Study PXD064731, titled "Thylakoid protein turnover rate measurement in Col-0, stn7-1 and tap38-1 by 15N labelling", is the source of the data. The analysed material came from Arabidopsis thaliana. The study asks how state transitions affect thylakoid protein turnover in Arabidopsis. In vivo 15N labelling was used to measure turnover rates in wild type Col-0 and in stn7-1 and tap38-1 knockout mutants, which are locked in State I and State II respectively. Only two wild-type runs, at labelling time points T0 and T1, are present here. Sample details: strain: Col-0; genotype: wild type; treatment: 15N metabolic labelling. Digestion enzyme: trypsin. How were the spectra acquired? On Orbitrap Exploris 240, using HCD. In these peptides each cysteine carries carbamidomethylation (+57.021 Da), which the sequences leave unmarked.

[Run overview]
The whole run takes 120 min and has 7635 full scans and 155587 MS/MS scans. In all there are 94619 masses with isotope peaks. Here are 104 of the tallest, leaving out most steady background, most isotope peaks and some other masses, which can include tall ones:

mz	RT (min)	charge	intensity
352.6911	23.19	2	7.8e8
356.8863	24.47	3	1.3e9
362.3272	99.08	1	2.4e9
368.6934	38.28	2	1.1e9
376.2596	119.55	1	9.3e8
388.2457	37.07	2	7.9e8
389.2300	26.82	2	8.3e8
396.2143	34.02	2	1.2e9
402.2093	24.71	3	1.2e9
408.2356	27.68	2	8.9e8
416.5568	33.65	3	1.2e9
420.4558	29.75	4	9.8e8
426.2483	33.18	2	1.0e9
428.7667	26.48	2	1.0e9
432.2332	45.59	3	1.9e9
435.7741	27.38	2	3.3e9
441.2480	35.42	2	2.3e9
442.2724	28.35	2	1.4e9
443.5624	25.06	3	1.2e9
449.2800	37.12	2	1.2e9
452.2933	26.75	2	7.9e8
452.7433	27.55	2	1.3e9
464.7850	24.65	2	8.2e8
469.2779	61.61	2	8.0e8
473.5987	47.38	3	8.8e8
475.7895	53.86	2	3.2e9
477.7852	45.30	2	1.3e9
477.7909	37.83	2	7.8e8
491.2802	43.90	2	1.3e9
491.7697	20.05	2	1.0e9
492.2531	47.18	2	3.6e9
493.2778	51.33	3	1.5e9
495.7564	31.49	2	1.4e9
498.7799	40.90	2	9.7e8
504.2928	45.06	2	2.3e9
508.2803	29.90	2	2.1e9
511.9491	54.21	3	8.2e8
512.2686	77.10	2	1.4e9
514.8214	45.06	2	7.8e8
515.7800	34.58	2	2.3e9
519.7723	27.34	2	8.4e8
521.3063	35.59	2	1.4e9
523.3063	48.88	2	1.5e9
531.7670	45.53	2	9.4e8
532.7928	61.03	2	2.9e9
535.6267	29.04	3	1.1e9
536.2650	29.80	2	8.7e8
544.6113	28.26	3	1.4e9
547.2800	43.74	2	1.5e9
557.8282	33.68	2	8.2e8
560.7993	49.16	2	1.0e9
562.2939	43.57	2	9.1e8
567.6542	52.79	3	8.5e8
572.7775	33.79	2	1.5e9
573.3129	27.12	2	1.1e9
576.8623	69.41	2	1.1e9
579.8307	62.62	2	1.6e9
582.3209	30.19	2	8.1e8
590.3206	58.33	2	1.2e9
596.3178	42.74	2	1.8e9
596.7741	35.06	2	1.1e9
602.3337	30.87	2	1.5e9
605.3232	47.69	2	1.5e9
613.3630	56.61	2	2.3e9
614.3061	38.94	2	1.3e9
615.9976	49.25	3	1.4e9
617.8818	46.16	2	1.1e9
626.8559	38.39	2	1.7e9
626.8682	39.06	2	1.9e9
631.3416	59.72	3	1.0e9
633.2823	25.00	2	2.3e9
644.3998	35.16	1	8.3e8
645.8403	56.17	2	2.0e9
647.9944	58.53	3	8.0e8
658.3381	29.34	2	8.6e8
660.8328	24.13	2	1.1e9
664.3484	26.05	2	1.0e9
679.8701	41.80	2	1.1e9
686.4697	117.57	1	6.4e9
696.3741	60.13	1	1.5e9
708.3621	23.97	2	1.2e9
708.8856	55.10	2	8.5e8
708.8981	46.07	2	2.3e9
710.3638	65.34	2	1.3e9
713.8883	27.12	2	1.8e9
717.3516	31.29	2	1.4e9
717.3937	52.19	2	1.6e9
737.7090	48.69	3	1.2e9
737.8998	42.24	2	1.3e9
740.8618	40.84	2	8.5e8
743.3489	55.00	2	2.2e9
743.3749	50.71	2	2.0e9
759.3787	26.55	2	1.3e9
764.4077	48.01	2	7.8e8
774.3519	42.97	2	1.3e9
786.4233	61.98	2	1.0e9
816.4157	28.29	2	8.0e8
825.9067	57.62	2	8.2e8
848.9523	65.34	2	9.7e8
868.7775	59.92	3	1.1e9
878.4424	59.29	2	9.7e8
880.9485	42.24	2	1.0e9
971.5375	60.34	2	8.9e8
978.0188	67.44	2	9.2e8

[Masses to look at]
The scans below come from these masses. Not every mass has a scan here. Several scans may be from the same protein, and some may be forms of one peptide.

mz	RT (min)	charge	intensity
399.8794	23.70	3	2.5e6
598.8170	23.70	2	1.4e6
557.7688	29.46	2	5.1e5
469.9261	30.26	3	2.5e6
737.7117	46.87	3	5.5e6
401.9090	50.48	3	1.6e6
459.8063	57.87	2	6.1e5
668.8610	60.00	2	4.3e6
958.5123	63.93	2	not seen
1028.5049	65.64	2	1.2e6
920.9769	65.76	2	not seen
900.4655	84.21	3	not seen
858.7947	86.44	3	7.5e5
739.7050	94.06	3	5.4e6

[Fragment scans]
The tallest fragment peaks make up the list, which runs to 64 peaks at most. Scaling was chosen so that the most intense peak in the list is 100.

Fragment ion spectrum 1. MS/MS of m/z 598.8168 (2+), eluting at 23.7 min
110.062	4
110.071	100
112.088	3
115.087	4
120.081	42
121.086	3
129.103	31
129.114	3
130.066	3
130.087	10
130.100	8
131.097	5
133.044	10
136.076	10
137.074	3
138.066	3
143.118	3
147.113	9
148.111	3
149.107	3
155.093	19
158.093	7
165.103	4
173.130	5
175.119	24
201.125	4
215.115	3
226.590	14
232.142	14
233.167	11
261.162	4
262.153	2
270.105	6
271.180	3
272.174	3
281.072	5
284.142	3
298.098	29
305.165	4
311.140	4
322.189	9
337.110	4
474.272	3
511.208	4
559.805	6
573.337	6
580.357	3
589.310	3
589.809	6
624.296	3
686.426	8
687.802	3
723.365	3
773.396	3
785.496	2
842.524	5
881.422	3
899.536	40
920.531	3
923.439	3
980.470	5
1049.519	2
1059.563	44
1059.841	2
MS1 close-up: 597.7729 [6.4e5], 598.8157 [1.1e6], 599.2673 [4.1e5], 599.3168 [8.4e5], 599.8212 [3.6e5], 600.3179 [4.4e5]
Candidates, best first:
* HCGGVIVLEGR - 0.99
From: Long-chain-fatty-acid--[acyl-carrier-protein] ligase AEE15, chloroplastic (AAE15, Q8W471)
Peak annotations: 175.119: y_1 | 232.142: y_2 | 474.272: y_4 | 573.337: y_5 | 686.426: y_6 | 785.496: y_7 | 842.524: y_8 | 899.536: y_9 | 1059.563: y_10 | 298.098: b_2 | 511.208: b_5 | 624.296: b_6 | 723.365: b_7 | 158.093: y_1-NH3 | 215.115: y_2-NH3 | 337.110: b_3-H2O | 270.105: a_2 | 589.809: prec-H2O^2 | 110.071: imm. H | 112.088: imm. R-NH3 | 129.114: imm. R | 133.044: imm. C(cam)

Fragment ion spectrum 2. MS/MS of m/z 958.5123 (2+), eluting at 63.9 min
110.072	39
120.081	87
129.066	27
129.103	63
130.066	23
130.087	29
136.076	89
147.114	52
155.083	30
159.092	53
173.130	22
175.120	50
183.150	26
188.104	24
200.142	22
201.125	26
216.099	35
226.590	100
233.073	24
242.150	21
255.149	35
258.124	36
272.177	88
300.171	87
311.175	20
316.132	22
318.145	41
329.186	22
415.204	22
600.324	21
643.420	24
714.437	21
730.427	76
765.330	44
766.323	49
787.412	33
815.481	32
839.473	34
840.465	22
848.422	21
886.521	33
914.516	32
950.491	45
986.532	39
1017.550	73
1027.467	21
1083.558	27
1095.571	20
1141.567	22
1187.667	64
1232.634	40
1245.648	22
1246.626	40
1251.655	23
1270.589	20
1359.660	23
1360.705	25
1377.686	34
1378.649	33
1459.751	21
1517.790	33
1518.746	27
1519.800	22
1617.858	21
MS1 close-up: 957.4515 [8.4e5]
Candidates, best first:
* WLVSDQGIMATGAVNVVR - 0.90
From: Long-chain-fatty-acid--[acyl-carrier-protein] ligase AEE15, chloroplastic (AAE15, Q8W471)
Peak annotations: 175.120: y_1 | 714.437: y_7 | 815.481: y_8 | 886.521: y_9 | 1017.550: y_10 | 1187.667: y_12 | 1517.790: y_15 | 300.171: b_2 | 1083.558: b_10-H2O | 272.177: a_2 | 329.186: int(TGAV) | 159.092: imm. W

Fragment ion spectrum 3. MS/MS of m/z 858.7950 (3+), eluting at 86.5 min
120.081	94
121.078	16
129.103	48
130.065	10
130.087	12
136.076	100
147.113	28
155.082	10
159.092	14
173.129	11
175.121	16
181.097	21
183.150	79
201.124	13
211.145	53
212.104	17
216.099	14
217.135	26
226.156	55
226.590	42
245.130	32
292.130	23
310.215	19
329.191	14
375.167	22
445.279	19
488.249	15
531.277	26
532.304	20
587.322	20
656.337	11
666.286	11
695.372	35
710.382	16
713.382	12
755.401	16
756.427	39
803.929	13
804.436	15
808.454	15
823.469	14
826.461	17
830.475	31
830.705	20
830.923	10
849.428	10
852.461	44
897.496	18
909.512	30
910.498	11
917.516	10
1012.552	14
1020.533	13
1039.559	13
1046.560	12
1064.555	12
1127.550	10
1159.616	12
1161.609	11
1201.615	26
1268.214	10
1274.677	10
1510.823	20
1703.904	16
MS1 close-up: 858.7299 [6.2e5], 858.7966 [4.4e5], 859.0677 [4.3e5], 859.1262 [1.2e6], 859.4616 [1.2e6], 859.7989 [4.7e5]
Candidates, best first:
* YQPNYIVSVPLVYETLYSGIQK - 0.99
From: Long-chain-fatty-acid--[acyl-carrier-protein] ligase AEE15, chloroplastic (AAE15, Q8W471)
Peak annotations: 147.113: y_1 | 445.279: y_4 | 532.304: y_5 | 695.372: y_6 | 808.454: y_7 | 909.512: y_8 | 1201.615: y_10 | 1510.823: y_13 | 804.436: y_21^3 | 292.130: b_2 | 666.286: b_5 | 1064.555: b_9 | 1161.609: b_10 | 1274.677: b_11 | 129.103: y_1-H2O | 130.087: y_1-NH3 | 1020.533: y_9-H2O | 310.215: int(VPL) | 375.167: int(PNY) | 488.249: int(PNYI) | 587.322: int(PNYIV) | 136.076: imm. Y
Probably mixed in: LPPFITNLFAFLQPKPPPATIDANAPKPTGEK [z=4] - 211.145: b_2 | 531.277: y_5 | 756.427: y_7 | 1012.552: y_10 | 1703.904: y_17

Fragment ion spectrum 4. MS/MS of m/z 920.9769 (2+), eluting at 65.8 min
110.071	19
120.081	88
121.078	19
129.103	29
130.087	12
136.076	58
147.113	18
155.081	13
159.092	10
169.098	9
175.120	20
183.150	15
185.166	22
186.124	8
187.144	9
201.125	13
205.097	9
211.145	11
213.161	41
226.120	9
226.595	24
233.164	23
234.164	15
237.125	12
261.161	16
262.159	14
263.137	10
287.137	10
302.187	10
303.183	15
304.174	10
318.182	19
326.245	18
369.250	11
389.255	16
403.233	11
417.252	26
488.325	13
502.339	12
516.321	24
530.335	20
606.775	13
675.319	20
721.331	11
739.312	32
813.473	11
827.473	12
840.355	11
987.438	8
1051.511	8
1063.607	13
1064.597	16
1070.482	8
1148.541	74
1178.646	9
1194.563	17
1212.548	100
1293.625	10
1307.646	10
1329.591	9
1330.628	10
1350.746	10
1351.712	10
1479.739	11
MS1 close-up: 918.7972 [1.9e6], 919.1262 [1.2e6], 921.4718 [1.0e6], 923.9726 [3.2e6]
Candidates, best first:
* VILFGVPGAFTPTCSM(ox)K - 0.99
From: Peroxiredoxin-2B (PRXIIB, Q9XEX2)
Peak annotations: 147.113: y_1 | 739.312: y_6 | 840.355: y_7 | 987.438: y_8 | 1212.548: y_11 | 606.775: y_11^2 | 213.161: b_2 | 326.245: b_3 | 530.335: b_5 | 129.103: y_1-H2O | 130.087: y_1-NH3 | 675.319: y_6-CH4SO | 1148.541: y_11-CH4SO | 185.166: a_2 | 502.339: a_5 | 226.120: int(PGA) | 318.182: int(LFG) | 417.252: int(LFGV) | 120.081: imm. F

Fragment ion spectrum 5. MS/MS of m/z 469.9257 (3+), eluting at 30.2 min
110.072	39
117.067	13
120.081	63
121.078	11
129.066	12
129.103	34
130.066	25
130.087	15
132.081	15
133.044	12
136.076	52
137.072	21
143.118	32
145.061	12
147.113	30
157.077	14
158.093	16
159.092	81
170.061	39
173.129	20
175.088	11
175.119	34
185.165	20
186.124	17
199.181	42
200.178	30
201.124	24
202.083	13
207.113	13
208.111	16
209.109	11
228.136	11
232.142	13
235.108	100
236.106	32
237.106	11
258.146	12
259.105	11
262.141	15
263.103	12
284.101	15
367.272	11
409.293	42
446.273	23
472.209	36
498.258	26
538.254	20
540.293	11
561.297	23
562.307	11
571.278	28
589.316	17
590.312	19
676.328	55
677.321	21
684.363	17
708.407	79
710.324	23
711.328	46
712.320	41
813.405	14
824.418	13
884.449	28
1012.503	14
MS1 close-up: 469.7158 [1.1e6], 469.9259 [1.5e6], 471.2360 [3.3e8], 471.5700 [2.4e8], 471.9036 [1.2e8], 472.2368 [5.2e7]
Candidates, best first:
* AGISGGGSLPIHVDK - 0.90
From: Long-chain-fatty-acid--[acyl-carrier-protein] ligase AEE15, chloroplastic (AAE15, Q8W471)
Peak annotations: 147.113: y_1 | 262.141: y_2 | 708.407: y_6 | 540.293: y_11^2 | 129.066: b_2 | 129.103: y_1-H2O | 130.087: y_1-NH3 | 110.072: imm. H

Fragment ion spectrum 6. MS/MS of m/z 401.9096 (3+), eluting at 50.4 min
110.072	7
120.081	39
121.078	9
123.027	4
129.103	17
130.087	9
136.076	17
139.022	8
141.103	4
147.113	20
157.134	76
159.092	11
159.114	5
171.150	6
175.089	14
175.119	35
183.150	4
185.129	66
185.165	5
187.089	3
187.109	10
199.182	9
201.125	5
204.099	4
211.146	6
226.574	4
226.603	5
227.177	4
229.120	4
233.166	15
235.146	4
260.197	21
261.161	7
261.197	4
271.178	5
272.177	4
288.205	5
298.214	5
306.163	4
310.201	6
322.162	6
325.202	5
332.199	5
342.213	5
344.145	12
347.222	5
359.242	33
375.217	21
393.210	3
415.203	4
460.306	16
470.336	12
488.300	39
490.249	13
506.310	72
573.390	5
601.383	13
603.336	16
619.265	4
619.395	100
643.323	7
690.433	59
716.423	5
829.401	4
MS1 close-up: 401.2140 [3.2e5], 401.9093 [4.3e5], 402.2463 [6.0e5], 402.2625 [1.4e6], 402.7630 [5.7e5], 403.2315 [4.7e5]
Candidates, best first:
* RFALLLDDLK - 0.99
From: Peroxiredoxin-2B (PRXIIB, Q9XEX2)
Peak annotations: 147.113: y_1 | 260.197: y_2 | 490.249: y_4 | 603.336: y_5 | 716.423: y_6 | 375.217: b_3 | 488.300: b_4 | 601.383: b_5 | 129.103: y_1-H2O | 130.087: y_1-NH3 | 347.222: a_3 | 460.306: a_4 | 573.390: a_5 | 298.214: int(ALL) | 332.199: int(FAL) | 344.145: int(LDD) | 120.081: imm. F

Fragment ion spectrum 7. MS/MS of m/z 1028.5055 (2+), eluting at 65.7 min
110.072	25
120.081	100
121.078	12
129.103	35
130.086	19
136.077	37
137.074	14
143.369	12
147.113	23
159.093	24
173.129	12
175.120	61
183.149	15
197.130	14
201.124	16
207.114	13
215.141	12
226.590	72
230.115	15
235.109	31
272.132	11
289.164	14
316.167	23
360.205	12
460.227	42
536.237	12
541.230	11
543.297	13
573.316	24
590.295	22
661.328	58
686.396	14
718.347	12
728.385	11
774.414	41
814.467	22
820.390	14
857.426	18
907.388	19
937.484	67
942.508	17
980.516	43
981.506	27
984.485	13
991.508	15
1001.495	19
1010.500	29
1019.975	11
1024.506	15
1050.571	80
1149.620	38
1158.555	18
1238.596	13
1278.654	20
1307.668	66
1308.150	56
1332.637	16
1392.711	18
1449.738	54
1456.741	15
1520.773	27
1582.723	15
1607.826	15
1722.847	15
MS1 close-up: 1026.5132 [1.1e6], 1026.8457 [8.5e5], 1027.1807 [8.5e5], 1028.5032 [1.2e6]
Candidates, best first:
* FSVDSAGNEVLYIAANTER - 0.99
From: SEC12-like protein 2 (STL2P, Q39221)
Peak annotations: 175.120: y_1 | 590.295: y_5 | 661.328: y_6 | 774.414: y_7 | 937.484: y_8 | 1050.571: y_9 | 1149.620: y_10 | 1278.654: y_11 | 1392.711: y_12 | 1449.738: y_13 | 1520.773: y_14 | 1607.826: y_15 | 1722.847: y_16 | 235.109: b_2 | 536.237: b_5 | 907.388: b_9 | 316.167: b_3-H2O | 207.114: a_2 | 1019.975: prec-NH3^2 | 120.081: imm. F | 136.077: imm. Y

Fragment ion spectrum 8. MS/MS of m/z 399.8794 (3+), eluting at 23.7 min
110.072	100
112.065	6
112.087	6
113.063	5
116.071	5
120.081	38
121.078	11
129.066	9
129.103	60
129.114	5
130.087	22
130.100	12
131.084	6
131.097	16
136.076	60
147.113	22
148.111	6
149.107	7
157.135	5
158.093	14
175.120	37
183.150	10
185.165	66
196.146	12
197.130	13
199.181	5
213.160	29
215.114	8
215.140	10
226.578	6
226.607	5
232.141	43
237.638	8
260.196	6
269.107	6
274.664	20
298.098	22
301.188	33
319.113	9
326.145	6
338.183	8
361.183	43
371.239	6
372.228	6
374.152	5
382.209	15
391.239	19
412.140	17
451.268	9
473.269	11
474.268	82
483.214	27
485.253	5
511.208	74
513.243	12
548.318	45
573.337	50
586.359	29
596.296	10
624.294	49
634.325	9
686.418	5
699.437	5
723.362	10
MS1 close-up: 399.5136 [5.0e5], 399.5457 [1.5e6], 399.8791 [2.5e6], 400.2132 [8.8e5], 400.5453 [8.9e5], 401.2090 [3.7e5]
Candidates, best first:
* HCGGVIVLEGR at M+1 - 0.99
From: Long-chain-fatty-acid--[acyl-carrier-protein] ligase AEE15, chloroplastic (AAE15, Q8W471)
Peak annotations: 175.120: y_1 | 232.141: y_2 | 361.183: y_3 | 474.268: y_4 | 237.638: y_4^2 | 573.337: y_5 | 686.418: y_6 | 298.098: b_2 | 412.140: b_4 | 511.208: b_5 | 624.294: b_6 | 723.362: b_7 | 158.093: y_1-NH3 | 215.114: y_2-NH3 | 483.214: a_5 | 596.296: a_6 | 185.165: int(VI-CO) | 213.160: int(VI) | 374.152: int(CGGV) | 110.072: imm. H | 112.087: imm. R-NH3 | 129.114: imm. R

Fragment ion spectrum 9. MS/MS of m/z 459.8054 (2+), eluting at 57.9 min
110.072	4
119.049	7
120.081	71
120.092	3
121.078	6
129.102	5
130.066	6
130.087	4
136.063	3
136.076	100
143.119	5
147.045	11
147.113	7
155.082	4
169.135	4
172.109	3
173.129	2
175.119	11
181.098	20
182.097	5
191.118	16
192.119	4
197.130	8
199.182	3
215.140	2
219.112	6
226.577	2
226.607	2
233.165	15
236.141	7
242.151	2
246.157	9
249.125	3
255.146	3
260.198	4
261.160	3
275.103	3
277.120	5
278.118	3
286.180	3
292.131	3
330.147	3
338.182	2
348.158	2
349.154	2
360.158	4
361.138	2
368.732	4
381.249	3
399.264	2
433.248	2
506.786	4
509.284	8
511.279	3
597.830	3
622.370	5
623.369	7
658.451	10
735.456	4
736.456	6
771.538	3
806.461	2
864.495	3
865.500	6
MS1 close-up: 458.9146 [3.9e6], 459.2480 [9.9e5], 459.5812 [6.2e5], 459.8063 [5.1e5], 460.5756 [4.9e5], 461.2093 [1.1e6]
Candidates, best first:
* FLALTLIK - 0.98
From: Long-chain-fatty-acid--[acyl-carrier-protein] ligase AEE15, chloroplastic (AAE15, Q8W471) (or a close relative)
Peak annotations: 147.113: y_1 | 260.198: y_2 | 658.451: y_6 | 771.538: y_7 | 261.160: b_2 | 129.102: y_1-H2O | 130.087: y_1-NH3 | 233.165: a_2 | 399.264: int(LALT) | 120.081: imm. F

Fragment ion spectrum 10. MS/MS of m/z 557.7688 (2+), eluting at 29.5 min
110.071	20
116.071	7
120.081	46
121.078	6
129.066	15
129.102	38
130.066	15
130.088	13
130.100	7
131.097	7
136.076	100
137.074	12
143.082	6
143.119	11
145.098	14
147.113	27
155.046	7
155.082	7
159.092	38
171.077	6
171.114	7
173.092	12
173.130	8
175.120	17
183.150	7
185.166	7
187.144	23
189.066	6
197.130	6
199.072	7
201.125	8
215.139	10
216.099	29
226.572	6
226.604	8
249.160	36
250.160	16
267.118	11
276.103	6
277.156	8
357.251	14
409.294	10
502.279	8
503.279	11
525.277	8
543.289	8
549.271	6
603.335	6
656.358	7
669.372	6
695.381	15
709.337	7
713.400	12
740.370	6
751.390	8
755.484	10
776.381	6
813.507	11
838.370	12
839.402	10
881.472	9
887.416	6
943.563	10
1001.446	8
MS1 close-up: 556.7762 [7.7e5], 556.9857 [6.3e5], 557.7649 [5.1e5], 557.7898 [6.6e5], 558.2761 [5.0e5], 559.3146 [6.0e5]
Candidates, best first:
* IYEGMCLTK - 0.98
From: Long-chain-fatty-acid--[acyl-carrier-protein] ligase AEE15, chloroplastic (AAE15, Q8W471)
Peak annotations: 147.113: y_1 | 709.337: y_6 | 838.370: y_7 | 1001.446: y_8 | 277.156: b_2 | 129.102: y_1-H2O | 130.088: y_1-NH3 | 249.160: a_2 | 136.076: imm. Y

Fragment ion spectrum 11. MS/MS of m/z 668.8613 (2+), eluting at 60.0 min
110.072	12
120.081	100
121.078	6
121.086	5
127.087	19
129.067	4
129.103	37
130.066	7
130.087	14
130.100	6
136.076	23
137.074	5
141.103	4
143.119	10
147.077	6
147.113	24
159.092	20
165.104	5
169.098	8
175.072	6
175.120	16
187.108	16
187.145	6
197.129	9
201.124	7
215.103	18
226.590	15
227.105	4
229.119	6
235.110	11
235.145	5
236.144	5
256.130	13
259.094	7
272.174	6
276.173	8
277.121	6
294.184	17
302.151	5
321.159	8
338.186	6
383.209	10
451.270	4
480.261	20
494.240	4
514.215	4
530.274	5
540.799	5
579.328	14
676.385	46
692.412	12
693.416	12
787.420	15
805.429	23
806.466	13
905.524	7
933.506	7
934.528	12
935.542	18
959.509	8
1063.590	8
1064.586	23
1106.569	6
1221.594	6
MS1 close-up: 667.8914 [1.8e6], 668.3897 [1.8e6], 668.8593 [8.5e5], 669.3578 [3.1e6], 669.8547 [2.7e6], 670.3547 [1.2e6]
Candidates, best first:
* SSVEELLQIYR - 0.99
From: Long-chain-fatty-acid--[acyl-carrier-protein] ligase AEE15, chloroplastic (AAE15, Q8W471)
Peak annotations: 175.120: y_1 | 338.186: y_2 | 451.270: y_3 | 579.328: y_4 | 692.412: y_5 | 934.528: y_7 | 1063.590: y_8 | 175.072: b_2 | 321.159: y_2-NH3 | 256.130: b_3-H2O | 514.215: b_5-H2O | 147.077: a_2 | 136.076: imm. Y

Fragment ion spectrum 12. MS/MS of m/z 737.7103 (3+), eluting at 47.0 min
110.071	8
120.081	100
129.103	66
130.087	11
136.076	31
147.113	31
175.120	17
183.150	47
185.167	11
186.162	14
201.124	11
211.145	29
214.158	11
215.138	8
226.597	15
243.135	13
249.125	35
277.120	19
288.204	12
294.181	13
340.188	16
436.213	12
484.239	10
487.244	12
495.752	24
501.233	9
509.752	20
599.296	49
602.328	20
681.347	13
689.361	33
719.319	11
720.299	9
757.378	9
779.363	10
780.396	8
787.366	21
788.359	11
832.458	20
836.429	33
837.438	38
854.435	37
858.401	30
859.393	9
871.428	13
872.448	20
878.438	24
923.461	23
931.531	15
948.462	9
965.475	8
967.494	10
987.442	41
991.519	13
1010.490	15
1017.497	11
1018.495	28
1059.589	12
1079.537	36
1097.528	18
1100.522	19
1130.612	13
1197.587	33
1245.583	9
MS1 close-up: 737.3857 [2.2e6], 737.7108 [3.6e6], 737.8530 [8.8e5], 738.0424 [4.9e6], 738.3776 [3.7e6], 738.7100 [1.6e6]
Candidates, best first:
* EVKPSSPFLESSSFSGDAALR - 0.90
From: Long-chain-fatty-acid--[acyl-carrier-protein] ligase AEE15, chloroplastic (AAE15, Q8W471)
Peak annotations: 175.120: y_1 | 288.204: y_2 | 602.328: y_6 | 689.361: y_7 | 836.429: y_8 | 923.461: y_9 | 1010.490: y_10 | 1097.528: y_11 | 872.448: b_8 | 340.188: b_3-NH3 | 201.124: a_2 | 120.081: imm. F
Probably mixed in: KREDVENFINQGVYEIEK [z=3] - 147.113: y_1 | 681.347: y_5 | 837.438: y_7 | 871.428: b_7 | 1018.495: b_8 | 1079.537: y_9

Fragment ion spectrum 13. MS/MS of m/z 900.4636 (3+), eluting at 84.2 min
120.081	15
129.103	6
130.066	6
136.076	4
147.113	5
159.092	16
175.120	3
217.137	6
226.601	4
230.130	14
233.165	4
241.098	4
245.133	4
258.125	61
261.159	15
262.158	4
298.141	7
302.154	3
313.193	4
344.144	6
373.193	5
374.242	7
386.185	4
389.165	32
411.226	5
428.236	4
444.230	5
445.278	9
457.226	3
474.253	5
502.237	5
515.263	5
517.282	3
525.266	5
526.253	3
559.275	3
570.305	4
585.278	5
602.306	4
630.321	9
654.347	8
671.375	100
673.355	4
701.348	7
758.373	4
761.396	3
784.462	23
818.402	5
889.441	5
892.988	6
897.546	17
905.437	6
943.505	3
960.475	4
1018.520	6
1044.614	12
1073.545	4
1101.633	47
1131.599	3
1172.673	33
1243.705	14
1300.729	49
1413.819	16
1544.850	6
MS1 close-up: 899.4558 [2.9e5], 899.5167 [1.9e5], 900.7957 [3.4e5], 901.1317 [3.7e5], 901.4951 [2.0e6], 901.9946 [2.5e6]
Candidates, best first:
* DVGQQLALAFNPEGSVLAAGAEDGTLR - 0.60
From: SEC12-like protein 2 (STL2P, Q39221), if the peptide is right
Peak annotations: 175.120: y_1 | 818.402: y_8 | 889.441: y_9 | 960.475: y_10 | 1073.545: y_11 | 630.321: y_13^2 | 120.081: imm. F

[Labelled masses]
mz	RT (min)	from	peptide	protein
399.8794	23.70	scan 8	HCGGVIVLEGR at M+1	AAE15
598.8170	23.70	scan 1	HCGGVIVLEGR	AAE15
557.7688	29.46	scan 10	IYEGMCLTK	AAE15
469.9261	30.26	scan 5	AGISGGGSLPIHVDK	AAE15
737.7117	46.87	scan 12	EVKPSSPFLESSSFSGDAALR	AAE15
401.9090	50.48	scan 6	RFALLLDDLK	PRXIIB
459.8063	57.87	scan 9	FLALTLIK	AAE15 (or a close relative)
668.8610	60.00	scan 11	SSVEELLQIYR	AAE15
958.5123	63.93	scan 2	WLVSDQGIMATGAVNVVR	AAE15
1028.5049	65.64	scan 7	FSVDSAGNEVLYIAANTER	STL2P
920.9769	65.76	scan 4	VILFGVPGAFTPTCSM(ox)K	PRXIIB
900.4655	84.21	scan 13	DVGQQLALAFNPEGSVLAAGAEDGTLR (uncertain)	STL2P, if the peptide is right
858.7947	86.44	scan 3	YQPNYIVSVPLVYETLYSGIQK	AAE15
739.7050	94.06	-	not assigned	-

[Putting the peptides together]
- Scans 1, 2, 3, 5, 8, 9, 10, 11 and 12: 8 peptides of Long-chain-fatty-acid--[acyl-carrier-protein] ligase AEE15, chloroplastic (AAE15, Q8W471). These scans cover residues 72-92, 164-181, 185-195, 363-384, 395-402, 413-421, 469-483 and 593-603 of its 727 residues. 1 of the peptides could also come from a close relative.
- Scans 4 and 6: 2 peptides of Peroxiredoxin-2B (PRXIIB, Q9XEX2). These scans cover residues 38-54 and 129-138 of its 162 residues.